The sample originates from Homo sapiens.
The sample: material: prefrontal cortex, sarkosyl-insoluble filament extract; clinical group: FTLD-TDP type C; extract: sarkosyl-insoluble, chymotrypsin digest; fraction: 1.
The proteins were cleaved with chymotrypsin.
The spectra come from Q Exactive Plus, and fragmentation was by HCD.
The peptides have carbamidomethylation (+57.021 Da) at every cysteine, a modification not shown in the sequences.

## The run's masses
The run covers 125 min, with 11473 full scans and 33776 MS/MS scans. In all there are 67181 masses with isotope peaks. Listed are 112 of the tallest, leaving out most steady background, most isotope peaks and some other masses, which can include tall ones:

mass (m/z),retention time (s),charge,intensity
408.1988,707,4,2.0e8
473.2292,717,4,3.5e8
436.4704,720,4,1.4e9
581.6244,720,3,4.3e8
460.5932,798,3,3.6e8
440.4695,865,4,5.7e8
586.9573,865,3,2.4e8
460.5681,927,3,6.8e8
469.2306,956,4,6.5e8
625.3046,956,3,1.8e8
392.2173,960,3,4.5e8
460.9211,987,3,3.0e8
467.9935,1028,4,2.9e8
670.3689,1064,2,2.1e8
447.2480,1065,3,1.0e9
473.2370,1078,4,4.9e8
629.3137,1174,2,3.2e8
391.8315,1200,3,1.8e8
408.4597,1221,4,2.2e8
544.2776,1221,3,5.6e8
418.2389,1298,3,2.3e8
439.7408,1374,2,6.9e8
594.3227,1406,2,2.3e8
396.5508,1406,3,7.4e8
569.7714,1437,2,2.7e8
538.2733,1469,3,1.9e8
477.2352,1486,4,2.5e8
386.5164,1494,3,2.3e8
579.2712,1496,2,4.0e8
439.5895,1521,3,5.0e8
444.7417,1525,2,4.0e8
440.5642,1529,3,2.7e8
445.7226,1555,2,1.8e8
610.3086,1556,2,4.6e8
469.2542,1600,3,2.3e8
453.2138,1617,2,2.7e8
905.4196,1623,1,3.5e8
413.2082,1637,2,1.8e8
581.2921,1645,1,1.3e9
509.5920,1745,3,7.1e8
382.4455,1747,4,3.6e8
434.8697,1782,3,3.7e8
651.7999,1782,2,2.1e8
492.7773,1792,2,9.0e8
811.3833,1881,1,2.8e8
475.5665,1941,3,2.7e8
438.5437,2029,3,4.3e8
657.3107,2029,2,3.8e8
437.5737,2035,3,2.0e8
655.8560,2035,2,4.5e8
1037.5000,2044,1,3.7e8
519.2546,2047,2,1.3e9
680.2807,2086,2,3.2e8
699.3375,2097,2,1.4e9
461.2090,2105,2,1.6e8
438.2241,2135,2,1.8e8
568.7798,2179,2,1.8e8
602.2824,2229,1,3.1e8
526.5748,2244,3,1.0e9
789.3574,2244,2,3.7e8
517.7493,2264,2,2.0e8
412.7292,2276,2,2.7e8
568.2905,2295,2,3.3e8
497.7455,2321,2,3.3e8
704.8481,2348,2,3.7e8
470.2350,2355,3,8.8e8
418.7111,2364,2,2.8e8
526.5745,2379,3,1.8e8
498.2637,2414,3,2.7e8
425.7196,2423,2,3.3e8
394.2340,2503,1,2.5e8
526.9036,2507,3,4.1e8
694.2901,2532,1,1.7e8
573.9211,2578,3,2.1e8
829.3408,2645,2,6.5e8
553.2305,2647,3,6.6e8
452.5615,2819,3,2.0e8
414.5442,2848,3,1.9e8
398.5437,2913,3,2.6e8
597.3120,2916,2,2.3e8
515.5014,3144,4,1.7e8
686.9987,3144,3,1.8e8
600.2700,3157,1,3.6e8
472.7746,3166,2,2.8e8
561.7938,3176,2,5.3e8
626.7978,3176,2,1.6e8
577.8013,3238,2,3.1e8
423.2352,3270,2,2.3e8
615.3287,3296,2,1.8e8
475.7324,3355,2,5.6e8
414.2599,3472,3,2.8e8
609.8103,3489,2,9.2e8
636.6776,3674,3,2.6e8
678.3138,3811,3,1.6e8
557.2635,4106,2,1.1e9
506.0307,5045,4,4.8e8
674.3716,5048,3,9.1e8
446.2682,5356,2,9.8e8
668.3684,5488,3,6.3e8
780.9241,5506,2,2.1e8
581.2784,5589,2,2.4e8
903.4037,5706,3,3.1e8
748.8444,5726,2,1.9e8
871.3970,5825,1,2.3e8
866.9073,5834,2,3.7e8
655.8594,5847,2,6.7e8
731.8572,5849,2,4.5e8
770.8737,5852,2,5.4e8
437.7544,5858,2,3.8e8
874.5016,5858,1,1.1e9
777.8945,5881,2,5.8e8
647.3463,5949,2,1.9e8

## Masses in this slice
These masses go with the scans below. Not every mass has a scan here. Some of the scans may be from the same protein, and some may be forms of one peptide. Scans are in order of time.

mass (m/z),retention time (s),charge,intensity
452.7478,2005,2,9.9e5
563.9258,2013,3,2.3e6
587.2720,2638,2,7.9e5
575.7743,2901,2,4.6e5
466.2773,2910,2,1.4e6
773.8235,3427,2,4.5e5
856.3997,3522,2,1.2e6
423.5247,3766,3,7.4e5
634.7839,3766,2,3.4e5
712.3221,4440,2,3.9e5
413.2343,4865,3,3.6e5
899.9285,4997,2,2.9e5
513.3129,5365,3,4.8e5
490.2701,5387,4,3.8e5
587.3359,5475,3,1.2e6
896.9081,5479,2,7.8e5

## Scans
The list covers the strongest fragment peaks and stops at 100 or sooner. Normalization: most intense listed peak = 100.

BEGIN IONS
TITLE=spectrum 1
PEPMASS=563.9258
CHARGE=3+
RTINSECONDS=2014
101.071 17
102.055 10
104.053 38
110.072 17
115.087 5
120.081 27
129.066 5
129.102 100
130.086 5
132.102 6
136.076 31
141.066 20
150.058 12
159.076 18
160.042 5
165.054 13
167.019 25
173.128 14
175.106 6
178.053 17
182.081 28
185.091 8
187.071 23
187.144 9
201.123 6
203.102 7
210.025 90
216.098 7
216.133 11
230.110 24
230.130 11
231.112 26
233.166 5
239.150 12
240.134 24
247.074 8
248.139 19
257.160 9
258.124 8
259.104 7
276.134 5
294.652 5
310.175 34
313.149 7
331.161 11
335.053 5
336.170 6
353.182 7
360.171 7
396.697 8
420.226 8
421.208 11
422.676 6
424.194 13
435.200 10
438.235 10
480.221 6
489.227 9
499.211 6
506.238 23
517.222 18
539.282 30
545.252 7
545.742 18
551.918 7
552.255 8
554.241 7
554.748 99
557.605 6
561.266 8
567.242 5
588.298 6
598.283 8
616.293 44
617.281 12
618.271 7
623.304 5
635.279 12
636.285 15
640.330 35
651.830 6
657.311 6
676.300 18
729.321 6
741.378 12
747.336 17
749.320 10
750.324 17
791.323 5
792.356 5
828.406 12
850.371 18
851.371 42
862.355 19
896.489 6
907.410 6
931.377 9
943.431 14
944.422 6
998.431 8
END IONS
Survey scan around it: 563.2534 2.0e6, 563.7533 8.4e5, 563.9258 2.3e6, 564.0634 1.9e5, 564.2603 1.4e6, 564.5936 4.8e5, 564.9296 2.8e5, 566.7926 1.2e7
Rank 1: ADSKDVMDSTTTQKY (confidence 99%)
Protein: Pre-mRNA-processing-splicing factor 8 (PRPF8, Q6P2Q9)
Fragment assignments: y1 182.08 | y2 310.18 | y3 438.24 | y4 539.28 | y5 640.33 | y6 741.38 | y7 828.41 | y8 943.43 | b2 187.07 | b5 517.22 | b6 616.29 | b7 747.34 | b8 862.36 | y3-H2O 420.23 | y3-NH3 421.21 | y5-NH3 623.30 | y11-NH3++ 636.29 | b5-H2O 499.21 | b6-H2O 598.28 | b7-H2O 729.32 | b8-H2O++ 422.68 | b9-H2O 931.38 | b11-H2O++ 567.24 | a2 159.08 | a5 489.23 | a6 588.30 | internal DSK-H2O 313.15 | internal DSK 331.16 | Q immonium 101.07 | M immonium 104.05 | Y immonium 136.08

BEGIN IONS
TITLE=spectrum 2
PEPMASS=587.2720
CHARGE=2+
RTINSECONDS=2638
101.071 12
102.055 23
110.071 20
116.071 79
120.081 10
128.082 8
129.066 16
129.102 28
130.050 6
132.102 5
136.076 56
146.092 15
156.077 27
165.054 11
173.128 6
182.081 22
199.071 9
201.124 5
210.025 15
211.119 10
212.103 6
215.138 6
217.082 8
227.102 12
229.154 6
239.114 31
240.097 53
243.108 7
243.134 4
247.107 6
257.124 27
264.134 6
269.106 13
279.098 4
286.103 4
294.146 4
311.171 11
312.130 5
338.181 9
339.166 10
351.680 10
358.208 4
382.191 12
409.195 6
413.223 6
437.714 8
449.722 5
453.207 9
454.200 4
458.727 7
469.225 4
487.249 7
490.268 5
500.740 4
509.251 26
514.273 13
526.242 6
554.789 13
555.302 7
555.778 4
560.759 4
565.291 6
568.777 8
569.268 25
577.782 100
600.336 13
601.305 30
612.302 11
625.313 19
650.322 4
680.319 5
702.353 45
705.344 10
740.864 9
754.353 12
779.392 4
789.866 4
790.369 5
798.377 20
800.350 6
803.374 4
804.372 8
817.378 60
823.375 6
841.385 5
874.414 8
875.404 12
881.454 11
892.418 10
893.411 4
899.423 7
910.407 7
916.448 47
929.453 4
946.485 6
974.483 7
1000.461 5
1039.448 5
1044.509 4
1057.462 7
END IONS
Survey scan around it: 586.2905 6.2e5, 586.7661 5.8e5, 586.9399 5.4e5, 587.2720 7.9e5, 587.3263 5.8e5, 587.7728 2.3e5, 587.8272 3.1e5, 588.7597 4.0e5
Rank 1: MHLSGVESSEP as its M+1 isotope (confidence 90%)
Protein: E3 ubiquitin-protein ligase makorin-2 (MKRN2, Q9H000)
Fragment assignments: y1 116.07 | b2 269.11 | b3 382.19 | b4 469.23 | b5 526.24 | b6 625.31 | b7 754.35 | b8 841.39 | b10 1057.46 | y2-H2O 227.10 | b8-H2O 823.38 | b9-H2O 910.41 | b10-H2O 1039.45 | E immonium 102.06 | H immonium 110.07

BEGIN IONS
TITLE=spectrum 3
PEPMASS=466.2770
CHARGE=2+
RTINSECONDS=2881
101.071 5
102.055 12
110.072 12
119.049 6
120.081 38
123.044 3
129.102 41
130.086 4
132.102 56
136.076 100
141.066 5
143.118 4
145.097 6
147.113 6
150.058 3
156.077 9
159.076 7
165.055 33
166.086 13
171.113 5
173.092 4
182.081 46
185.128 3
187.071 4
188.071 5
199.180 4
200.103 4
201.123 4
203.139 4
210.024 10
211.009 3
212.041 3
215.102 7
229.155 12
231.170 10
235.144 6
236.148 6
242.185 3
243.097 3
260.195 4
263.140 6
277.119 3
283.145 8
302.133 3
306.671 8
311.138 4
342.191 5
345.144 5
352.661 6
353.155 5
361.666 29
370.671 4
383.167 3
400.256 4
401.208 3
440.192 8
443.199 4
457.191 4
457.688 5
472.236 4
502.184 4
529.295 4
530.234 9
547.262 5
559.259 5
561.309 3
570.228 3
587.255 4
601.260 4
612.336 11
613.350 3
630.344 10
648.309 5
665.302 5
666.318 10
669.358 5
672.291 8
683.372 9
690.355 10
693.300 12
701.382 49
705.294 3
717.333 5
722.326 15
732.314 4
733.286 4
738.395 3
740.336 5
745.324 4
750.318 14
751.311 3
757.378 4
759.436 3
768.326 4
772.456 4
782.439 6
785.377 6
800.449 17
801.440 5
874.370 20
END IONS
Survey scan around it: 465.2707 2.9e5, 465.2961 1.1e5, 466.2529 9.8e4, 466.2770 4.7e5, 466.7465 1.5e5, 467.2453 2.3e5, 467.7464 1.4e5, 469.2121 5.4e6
Rank 1: KTAVETAVL (confidence 80%); or KTGLETAVL (confidence 10%)
Protein: T-complex protein 1 subunit gamma (CCT3, P49368), if the peptide is right
Fragment assignments under the best match: y1 132.10 | y2 231.17 | b4 400.26 | b5 529.30 | b6 630.34 | b7 701.38 | b8 800.45 | y6-H2O 613.35 | b6-H2O 612.34 | b6-H2O++ 306.67 | b7-H2O 683.37 | b7-H2O++ 342.19 | b8-H2O 782.44 | a8 772.46 | internal ETA 302.13 | E immonium 102.06

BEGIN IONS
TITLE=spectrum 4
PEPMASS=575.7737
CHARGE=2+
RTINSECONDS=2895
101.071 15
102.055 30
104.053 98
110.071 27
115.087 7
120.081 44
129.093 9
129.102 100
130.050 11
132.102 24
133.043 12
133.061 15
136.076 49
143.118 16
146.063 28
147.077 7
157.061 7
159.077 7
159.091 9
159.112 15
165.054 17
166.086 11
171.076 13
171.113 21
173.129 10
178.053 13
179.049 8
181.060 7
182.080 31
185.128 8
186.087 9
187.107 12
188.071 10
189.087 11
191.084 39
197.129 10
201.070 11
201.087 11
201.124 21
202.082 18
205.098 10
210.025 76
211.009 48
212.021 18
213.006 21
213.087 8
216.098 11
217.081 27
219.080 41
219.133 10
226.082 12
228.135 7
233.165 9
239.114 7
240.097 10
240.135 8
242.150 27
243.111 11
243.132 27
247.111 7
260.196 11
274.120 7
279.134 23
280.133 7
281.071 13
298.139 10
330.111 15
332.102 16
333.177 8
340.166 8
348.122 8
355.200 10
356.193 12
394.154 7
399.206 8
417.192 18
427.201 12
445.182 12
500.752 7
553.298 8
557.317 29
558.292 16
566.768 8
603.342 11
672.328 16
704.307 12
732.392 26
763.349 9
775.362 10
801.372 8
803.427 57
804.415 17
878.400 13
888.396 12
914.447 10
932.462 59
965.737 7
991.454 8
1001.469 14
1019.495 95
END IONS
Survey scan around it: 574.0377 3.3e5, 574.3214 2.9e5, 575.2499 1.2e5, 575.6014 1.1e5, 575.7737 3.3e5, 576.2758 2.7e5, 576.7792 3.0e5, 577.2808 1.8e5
Rank 1: MSEAERVSEL (confidence 99%)
Protein: Protein kinase C and casein kinase substrate in neurons protein 2 (PACSIN2, Q9UNF0)
Fragment assignments: y1 132.10 | y5 603.34 | y6 732.39 | y7 803.43 | y8 932.46 | y9 1019.50 | b2 219.08 | b3 348.12 | b6 704.31 | y2-H2O 243.13 | y8-H2O 914.45 | b2-H2O 201.07 | b3-H2O 330.11 | a2 191.08 | precursor-H2O++ 566.77 | E immonium 102.06 | M immonium 104.05

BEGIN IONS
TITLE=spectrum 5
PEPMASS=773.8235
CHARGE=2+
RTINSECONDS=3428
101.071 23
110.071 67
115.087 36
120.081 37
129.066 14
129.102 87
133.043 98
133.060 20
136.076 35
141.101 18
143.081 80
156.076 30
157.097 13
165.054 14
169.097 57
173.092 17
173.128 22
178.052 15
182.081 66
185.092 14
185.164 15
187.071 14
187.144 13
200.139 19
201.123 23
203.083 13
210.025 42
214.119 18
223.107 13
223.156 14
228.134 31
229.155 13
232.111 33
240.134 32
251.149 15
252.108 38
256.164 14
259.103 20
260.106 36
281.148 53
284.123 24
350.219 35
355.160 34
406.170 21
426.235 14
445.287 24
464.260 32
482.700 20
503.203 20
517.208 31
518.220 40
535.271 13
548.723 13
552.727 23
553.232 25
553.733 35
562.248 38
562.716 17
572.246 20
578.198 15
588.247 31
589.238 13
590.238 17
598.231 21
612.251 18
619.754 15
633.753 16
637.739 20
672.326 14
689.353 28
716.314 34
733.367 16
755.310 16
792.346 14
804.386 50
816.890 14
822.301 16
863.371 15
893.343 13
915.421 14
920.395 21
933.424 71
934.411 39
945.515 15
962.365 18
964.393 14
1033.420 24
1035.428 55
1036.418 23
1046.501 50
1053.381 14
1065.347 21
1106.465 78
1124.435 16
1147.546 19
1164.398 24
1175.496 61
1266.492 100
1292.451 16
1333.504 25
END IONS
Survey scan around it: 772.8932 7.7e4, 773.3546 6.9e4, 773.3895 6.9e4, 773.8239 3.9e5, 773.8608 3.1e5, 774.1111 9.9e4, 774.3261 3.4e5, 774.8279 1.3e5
Rank 1: AAAGECRFGDACVY (confidence 99%)
Protein: E3 ubiquitin-protein ligase makorin-2 (MKRN2, Q9H000)
Fragment assignments: y1 182.08 | y2 281.15 | y11 1333.50 | b2 143.08 | b3 214.12 | b7 716.31 | b8 863.37 | b9 920.40 | b10 1035.43 | b10++ 518.22 | b11 1106.47 | b11++ 553.73 | b12 1266.49 | b12++ 633.75 | a2 115.09 | internal GECR 503.20 | F immonium 120.08 | C(cam) immonium 133.04 | Y immonium 136.08

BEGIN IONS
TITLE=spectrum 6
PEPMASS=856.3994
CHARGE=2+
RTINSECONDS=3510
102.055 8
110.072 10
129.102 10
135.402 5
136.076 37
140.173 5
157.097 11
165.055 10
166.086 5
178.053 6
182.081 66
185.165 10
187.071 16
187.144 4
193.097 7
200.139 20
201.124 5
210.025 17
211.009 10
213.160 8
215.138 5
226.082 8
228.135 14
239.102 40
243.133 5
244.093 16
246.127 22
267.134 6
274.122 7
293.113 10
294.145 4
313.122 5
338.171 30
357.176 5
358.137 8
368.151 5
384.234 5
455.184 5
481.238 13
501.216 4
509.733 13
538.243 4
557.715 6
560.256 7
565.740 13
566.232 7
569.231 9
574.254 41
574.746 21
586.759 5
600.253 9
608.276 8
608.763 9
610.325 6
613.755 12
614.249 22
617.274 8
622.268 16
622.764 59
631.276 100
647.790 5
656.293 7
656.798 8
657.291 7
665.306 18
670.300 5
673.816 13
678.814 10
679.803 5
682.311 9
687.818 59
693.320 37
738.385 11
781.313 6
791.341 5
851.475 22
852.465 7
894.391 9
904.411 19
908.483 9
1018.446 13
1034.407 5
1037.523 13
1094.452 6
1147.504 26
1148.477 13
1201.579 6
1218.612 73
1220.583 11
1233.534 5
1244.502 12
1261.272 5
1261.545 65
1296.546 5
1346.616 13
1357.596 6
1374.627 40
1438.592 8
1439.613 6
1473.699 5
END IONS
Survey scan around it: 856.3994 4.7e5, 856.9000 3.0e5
Rank 1: LTEHPDPNNENIVGY (confidence 99%)
Protein: Pre-mRNA-processing-splicing factor 8 (PRPF8, Q6P2Q9)
Fragment assignments: y1 182.08 | y2 239.10 | y3 338.17 | b2 215.14 | b4 481.24 | b6 693.32 | b8 904.41 | b9++ 509.73 | b10 1147.50 | b10++ 574.25 | b11 1261.55 | b11++ 631.28 | b12 1374.63 | b12++ 687.82 | b13 1473.70 | y14-NH3++ 791.34 | b9-NH3++ 501.22 | b10-NH3++ 565.74 | b11-H2O++ 622.27 | b11-NH3++ 622.76 | b12-NH3 1357.60 | b12-H2O++ 678.81 | a2 187.14 | internal VG-CO 129.10 | internal VG 157.10 | internal IV-CO 185.17 | internal NI-CO 200.14 | internal IV 213.16 | internal NE-H2O 226.08 | internal NI 228.14 | internal NE 244.09 | internal ENI 357.18 | internal NNE 358.14 | internal PNNEN 569.23 | internal PNNENI 682.31 | E immonium 102.06 | H immonium 110.07 | Y immonium 136.08

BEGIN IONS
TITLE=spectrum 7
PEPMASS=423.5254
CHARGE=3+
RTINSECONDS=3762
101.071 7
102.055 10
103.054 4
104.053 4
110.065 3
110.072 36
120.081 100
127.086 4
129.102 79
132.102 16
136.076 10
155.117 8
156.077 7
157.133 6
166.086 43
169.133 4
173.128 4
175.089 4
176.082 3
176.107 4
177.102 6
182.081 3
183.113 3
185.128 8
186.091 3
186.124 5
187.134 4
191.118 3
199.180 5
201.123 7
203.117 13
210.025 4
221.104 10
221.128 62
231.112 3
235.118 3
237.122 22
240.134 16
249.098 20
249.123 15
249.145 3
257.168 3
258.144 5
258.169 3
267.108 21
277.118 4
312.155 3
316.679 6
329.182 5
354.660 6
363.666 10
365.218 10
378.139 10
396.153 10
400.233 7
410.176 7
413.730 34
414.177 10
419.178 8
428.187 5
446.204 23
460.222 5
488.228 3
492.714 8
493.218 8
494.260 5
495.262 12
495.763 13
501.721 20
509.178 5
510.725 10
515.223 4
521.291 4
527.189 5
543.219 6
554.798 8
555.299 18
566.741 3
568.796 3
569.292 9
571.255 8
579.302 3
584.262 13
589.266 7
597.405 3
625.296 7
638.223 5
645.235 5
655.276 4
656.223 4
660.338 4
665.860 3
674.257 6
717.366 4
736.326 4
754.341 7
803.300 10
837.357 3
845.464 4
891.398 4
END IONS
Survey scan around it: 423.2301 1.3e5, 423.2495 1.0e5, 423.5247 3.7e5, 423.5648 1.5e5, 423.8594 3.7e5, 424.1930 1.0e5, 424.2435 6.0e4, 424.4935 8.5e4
Rank 1: TFEHEMEKAF (confidence 99%)
Protein: E3 ubiquitin-protein ligase makorin-2 (MKRN2, Q9H000)
Fragment assignments: y1 166.09 | y2 237.12 | y3 365.22 | y3++ 183.11 | y4 494.26 | y5 625.30 | y6 754.34 | y7 891.40 | y7++ 446.20 | y8++ 510.73 | y9++ 584.26 | b2 249.12 | b4 515.22 | y6-H2O 736.33 | y8-H2O++ 501.72 | b2-H2O 231.11 | a2 221.13 | internal EKA 329.18 | internal EHE-H2O 378.14 | internal EHE 396.15 | internal FEH 414.18 | internal MEKA 460.22 | internal EHEM 527.19 | internal FEHE 543.22 | E immonium 102.06 | M immonium 104.05 | H immonium 110.07 | F immonium 120.08

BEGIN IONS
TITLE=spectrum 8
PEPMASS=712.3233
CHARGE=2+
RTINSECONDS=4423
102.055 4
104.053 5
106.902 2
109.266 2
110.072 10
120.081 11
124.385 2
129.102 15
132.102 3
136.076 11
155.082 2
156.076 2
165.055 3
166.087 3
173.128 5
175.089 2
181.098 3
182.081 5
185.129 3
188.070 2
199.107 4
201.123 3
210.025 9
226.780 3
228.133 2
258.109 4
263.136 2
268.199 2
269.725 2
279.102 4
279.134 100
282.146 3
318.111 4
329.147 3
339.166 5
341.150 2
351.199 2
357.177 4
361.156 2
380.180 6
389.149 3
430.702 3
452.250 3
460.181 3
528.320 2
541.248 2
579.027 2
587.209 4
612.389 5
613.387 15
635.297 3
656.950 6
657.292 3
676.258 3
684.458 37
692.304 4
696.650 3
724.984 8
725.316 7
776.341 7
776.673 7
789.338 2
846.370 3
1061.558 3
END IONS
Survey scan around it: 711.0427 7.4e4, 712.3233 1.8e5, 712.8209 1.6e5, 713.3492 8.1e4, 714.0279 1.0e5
Rank 1: MADAASELGPTTPY (confidence 99%)
Protein: Endophilin-B2 (SH3GLB2, Q9NR46)
Fragment assignments: y1 182.08 | y2 279.13 | y3 380.18 | y6 635.30 | b3 318.11 | b4 389.15 | b5 460.18 | b7 676.26 | b8 789.34 | b9 846.37 | a2 175.09 | a4 361.16 | internal ADA 258.11 | internal ADAA 329.15 | internal GPTT 357.18 | E immonium 102.06 | M immonium 104.05 | Y immonium 136.08

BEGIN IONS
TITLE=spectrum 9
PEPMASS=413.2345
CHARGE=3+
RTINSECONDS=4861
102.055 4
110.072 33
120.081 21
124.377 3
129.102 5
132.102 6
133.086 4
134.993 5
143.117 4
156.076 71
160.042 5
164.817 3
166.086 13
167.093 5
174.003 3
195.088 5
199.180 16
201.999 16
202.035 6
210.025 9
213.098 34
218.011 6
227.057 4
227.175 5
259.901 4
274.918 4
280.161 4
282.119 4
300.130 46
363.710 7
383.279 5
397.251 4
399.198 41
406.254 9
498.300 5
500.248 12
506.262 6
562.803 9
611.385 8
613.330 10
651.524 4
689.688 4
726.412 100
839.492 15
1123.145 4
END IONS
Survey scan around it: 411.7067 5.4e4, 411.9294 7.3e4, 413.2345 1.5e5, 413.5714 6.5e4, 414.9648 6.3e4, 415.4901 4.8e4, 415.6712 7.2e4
Rank 1: LLRIDDIVSGH (confidence 99%)
Protein: T-complex protein 1 subunit gamma (CCT3, P49368)
Fragment assignments: y1 156.08 | y2 213.10 | y3 300.13 | y4 399.20 | y9++ 506.26 | y10++ 562.80 | b2 227.18 | b3 383.28 | b5 611.39 | b6 726.41 | b6++ 363.71 | b7 839.49 | y2-H2O 195.09 | y3-H2O 282.12 | a2 199.18 | internal LRID 498.30 | internal RIDD 500.25 | H immonium 110.07

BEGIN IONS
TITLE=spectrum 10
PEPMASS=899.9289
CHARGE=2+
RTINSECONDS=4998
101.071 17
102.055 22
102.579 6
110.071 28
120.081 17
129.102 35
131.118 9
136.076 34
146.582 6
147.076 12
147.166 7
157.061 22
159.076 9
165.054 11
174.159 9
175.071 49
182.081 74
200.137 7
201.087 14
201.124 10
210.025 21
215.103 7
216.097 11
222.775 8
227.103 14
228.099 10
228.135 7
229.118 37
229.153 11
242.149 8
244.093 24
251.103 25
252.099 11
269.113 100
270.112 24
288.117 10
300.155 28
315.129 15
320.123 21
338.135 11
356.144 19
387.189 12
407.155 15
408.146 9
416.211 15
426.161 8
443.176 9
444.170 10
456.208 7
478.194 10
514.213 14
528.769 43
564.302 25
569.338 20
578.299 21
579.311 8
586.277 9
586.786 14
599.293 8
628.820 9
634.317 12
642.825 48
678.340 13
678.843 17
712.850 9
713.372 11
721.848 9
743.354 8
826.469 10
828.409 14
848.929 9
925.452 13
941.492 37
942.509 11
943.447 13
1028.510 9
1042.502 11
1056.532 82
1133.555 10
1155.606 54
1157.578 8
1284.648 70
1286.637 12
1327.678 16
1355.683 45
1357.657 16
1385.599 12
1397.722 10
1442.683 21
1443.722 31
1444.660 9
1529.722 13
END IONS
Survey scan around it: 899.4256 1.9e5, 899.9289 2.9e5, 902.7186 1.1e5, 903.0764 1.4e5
Rank 1: LDAIRSGLDDVEASSSY as its M+1 isotope (confidence 99%)
Protein: E3 ubiquitin-protein ligase makorin-2 (MKRN2, Q9H000)
Fragment assignments: y1 182.08 | y2 269.11 | y3 356.14 | y4 443.18 | y5 514.21 | y13 1385.60 | b2 229.12 | b3 300.16 | b5 569.34 | b8 826.47 | b9 941.49 | b10 1056.53 | b10++ 528.77 | b11 1155.61 | b11++ 578.30 | b12 1284.65 | b12++ 642.83 | b13 1355.68 | b13++ 678.34 | b14 1442.68 | b14++ 721.85 | b15 1529.72 | y2-H2O 251.10 | y3-H2O 338.14 | b12-NH3++ 634.32 | b14-H2O++ 712.85 | a2 201.12 | a13 1327.68 | internal SS-CO 147.08 | internal SS-H2O 157.06 | internal AS 159.08 | internal SS 175.07 | internal EA 201.09 | internal DV 215.10 | internal EAS 288.12 | internal VEAS 387.19 | E immonium 102.06 | Y immonium 136.08 | b13++ isotope 678.84

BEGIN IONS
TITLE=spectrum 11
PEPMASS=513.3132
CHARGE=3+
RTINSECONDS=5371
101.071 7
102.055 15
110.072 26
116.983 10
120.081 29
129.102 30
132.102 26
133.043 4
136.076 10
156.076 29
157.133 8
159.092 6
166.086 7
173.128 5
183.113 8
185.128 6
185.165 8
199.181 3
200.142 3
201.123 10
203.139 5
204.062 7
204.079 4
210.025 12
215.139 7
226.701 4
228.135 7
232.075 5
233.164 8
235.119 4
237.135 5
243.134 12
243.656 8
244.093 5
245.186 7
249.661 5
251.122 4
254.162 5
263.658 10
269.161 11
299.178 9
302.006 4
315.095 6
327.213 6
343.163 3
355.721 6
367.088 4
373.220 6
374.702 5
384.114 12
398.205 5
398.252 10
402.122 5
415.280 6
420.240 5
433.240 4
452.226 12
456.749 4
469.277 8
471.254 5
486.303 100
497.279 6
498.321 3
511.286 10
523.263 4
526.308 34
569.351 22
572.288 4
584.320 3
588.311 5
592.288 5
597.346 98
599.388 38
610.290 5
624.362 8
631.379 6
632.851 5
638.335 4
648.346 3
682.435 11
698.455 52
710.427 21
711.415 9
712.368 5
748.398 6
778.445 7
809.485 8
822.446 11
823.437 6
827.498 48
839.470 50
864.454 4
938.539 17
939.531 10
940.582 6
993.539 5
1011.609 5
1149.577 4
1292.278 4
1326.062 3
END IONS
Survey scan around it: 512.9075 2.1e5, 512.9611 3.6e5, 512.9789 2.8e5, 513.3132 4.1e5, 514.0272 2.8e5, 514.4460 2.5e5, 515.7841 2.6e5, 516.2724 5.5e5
Rank 1: RAVAQALEVIPRTL as its M+1 isotope (confidence 99%)
Protein: T-complex protein 1 subunit gamma (CCT3, P49368)
Fragment assignments: y1 132.10 | y4 486.30 | y4++ 243.66 | y5 599.39 | y6 698.46 | y7 827.50 | y8 940.58 | y9 1011.61 | b3 327.21 | b4 398.25 | b5 526.31 | b5++ 263.66 | b6 597.35 | b6++ 299.18 | b7 710.43 | b7++ 355.72 | b8 839.47 | b8++ 420.24 | b9 938.54 | y2-H2O 215.14 | y4-NH3 469.28 | y7-H2O 809.49 | b8-NH3 822.45 | a6 569.35 | a7 682.44 | internal AL-CO 157.13 | internal AL 185.13 | internal LE 243.13 | internal PR 254.16 | Q immonium 101.07 | E immonium 102.06

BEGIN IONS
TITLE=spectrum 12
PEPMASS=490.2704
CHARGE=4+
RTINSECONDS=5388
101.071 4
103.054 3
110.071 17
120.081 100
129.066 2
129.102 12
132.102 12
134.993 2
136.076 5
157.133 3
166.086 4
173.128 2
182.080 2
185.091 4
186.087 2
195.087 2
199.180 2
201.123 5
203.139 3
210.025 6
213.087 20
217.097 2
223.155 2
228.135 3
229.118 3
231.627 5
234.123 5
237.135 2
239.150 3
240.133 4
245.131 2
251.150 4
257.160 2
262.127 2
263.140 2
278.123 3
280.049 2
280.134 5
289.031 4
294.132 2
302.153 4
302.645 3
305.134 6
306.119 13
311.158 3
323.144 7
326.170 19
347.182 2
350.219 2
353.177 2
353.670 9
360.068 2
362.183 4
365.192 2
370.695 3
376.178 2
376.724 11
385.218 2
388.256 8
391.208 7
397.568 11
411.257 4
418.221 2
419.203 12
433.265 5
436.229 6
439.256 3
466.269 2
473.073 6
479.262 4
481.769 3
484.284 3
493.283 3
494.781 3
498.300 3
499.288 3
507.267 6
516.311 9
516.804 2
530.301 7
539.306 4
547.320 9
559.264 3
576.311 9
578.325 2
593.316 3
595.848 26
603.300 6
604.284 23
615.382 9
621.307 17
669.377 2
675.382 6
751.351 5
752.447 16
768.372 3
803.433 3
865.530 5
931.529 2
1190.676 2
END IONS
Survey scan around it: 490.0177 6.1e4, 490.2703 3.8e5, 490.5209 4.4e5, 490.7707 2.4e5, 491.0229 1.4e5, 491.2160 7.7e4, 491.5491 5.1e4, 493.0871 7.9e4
Rank 1: QGHLANFPDIIHVQKGAL (confidence 99%)
Protein: Isoform 2 of Sorting nexin-18 (SNX18, Q96RF0-2)
Fragment assignments: y1 132.10 | y2 203.14 | y4 388.26 | y5 516.31 | y6 615.38 | y7 752.45 | y7++ 376.72 | y8 865.53 | y8++ 433.27 | y10++ 547.32 | y11 1190.68 | y11++ 595.85 | y11+++ 397.57 | y12++ 669.38 | b2 186.09 | b3 323.14 | b4 436.23 | b5 507.27 | b6 621.31 | b6++ 311.16 | b7 768.37 | y5-NH3 499.29 | b3-H2O 305.13 | b3-NH3 306.12 | b4-H2O 418.22 | b4-NH3 419.20 | b5-H2O++ 245.13 | b6-H2O 603.30 | b6-NH3 604.28 | b6-H2O++ 302.15 | b6-NH3++ 302.65 | b7-NH3 751.35 | b7-NH3++ 376.18 | a1 101.07 | a6 593.32 | internal GA 129.07 | internal PD-CO 185.09 | internal GH 195.09 | internal DI-CO 201.12 | internal PD 213.09 | internal HL-CO 223.16 | internal VQ 228.14 | internal DI 229.12 | internal HV 237.14 | internal HL 251.15 | internal QK 257.16 | internal PDI 326.17 | internal IHV 350.22 | internal HVQ 365.19 | internal QKGA 385.22 | internal PDII 439.26 | internal DIIH 479.26 | internal PDIIH 576.31 | internal PDIIHV 675.38 | H immonium 110.07 | F immonium 120.08

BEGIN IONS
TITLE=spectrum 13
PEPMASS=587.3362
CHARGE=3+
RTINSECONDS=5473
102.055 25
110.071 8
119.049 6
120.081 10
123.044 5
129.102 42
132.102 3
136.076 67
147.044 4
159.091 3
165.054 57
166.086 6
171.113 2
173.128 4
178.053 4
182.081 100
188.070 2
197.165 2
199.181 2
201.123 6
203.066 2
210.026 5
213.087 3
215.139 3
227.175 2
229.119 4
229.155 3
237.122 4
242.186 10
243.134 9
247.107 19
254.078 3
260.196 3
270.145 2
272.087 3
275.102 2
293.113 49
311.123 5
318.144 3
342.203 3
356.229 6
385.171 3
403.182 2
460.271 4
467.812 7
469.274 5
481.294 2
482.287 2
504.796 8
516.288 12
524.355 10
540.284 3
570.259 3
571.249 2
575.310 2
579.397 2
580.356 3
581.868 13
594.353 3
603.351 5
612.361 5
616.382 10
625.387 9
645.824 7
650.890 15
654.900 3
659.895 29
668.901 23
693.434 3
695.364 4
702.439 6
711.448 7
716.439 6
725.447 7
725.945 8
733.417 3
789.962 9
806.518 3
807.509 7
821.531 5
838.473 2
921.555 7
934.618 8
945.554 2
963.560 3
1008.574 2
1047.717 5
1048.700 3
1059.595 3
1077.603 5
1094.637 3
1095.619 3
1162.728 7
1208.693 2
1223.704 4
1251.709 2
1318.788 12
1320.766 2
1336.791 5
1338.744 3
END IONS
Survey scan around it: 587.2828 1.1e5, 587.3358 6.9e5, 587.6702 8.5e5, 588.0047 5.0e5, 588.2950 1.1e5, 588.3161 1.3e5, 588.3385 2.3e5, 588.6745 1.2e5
Rank 1: IKNPRIVLLDSSLEY (confidence 99%)
Protein: T-complex protein 1 subunit gamma (CCT3, P49368)
Fragment assignments: y1 182.08 | y2 311.12 | b2 242.19 | b3 356.23 | b7 821.53 | b8 934.62 | b8++ 467.81 | b9++ 524.36 | b10 1162.73 | b10++ 581.87 | b11++ 625.39 | b12 1336.79 | b12++ 668.90 | b13++ 725.45 | b14++ 789.96 | y2-H2O 293.11 | b11-H2O++ 616.38 | b12-H2O 1318.79 | b12-H2O++ 659.90 | b13-H2O++ 716.44 | internal SL-CO 173.13 | internal LL-CO 199.18 | internal SL 201.12 | internal DS 203.07 | internal LE-CO 215.14 | internal LL 227.18 | internal LD 229.12 | internal LE 243.13 | internal LLD 342.20 | internal LDSS 403.18 | internal PRIVL 579.40 | E immonium 102.06 | Y immonium 136.08 | b13++ isotope 725.95

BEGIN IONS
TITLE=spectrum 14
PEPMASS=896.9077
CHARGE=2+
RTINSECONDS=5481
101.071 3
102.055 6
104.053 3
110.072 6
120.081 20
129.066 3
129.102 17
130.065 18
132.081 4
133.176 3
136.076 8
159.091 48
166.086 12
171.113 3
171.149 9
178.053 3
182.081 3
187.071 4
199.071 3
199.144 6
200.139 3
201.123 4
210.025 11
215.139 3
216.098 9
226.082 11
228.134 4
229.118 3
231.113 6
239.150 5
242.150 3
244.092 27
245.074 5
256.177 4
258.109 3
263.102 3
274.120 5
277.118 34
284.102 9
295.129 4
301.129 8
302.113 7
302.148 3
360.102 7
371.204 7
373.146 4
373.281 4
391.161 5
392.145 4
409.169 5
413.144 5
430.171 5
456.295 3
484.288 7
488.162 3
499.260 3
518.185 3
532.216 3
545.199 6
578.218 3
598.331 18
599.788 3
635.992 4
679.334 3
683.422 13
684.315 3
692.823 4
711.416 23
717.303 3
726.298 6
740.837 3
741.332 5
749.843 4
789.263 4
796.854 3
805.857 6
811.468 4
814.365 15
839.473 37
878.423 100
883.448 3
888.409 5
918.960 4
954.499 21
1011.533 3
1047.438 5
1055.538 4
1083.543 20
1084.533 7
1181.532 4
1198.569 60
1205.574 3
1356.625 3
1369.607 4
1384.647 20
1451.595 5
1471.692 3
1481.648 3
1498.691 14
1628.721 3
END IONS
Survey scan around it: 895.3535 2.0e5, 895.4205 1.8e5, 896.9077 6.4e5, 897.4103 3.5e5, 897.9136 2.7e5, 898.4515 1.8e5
Rank 1: VRDINLQDEDWNEF (confidence 99%)
Protein: Pre-mRNA-processing-splicing factor 8 (PRPF8, Q6P2Q9)
Fragment assignments: y1 166.09 | y2 295.13 | y3 409.17 | b2 256.18 | b3 371.20 | b4 484.29 | b5 598.33 | b6 711.42 | b7 839.47 | b8 954.50 | b9 1083.54 | b10 1198.57 | b10++ 599.79 | b11 1384.65 | b11++ 692.82 | b12 1498.69 | b12++ 749.84 | b13++ 814.37 | y2-H2O 277.12 | y3-H2O 391.16 | y3-NH3 392.15 | b2-NH3 239.15 | b10-NH3 1181.53 | b11-NH3++ 684.32 | b12-H2O++ 740.84 | b12-NH3++ 741.33 | b13-NH3++ 805.86 | a4 456.30 | a6 683.42 | internal IN-CO 200.14 | internal DI-CO 201.12 | internal QD-CO 216.10 | internal IN 228.13 | internal DI 229.12 | internal LQ 242.15 | internal QD 244.09 | internal DE 245.07 | internal DW-CO 274.12 | internal WN 301.13 | internal DW 302.11 | internal DED 360.10 | internal WNE 430.17 | internal QDED 488.16 | internal RDIN 499.26 | internal EDWN 545.20 | Q immonium 101.07 | E immonium 102.06 | F immonium 120.08 | W immonium 159.09

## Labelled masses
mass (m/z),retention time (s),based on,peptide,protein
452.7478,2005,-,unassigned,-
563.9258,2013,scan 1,ADSKDVMDSTTTQKY,PRPF8
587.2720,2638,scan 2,MHLSGVESSEP as its M+1 isotope,MKRN2
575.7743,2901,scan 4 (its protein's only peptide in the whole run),MSEAERVSEL,PACSIN2 (rests on one peptide)
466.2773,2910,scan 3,KTAVETAVL (uncertain),"CCT3, if the peptide is right"
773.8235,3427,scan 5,AAAGECRFGDACVY,MKRN2
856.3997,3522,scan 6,LTEHPDPNNENIVGY,PRPF8
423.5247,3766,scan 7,TFEHEMEKAF,MKRN2
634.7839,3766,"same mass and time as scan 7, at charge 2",TFEHEMEKAF,MKRN2
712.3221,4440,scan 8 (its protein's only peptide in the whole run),MADAASELGPTTPY,SH3GLB2 (rests on one peptide)
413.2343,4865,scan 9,LLRIDDIVSGH,CCT3
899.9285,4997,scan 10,LDAIRSGLDDVEASSSY as its M+1 isotope,MKRN2
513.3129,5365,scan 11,RAVAQALEVIPRTL as its M+1 isotope,CCT3
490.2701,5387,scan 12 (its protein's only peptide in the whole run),QGHLANFPDIIHVQKGAL,SNX18 (rests on one peptide)
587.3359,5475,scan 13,IKNPRIVLLDSSLEY,CCT3
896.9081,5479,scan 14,VRDINLQDEDWNEF,PRPF8

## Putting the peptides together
- Scans 1, 6 and 14: 3 peptides of Pre-mRNA-processing-splicing factor 8 (PRPF8, Q6P2Q9). These scans cover residues 283-296, 1114-1128 and 1646-1660 of its 2335 residues.
- Scans 2, 5, 7 and 10: 4 peptides of E3 ubiquitin-protein ligase makorin-2 (MKRN2, Q9H000). These scans cover residues 148-164, 174-187, 219-228 and 406-416 of its 416 residues.
- Scans 9, 11 and 13: 3 peptides of T-complex protein 1 subunit gamma (CCT3, P49368). These scans cover residues 233-247, 438-451 and 516-526 of its 545 residues. Scan 3 may belong here too.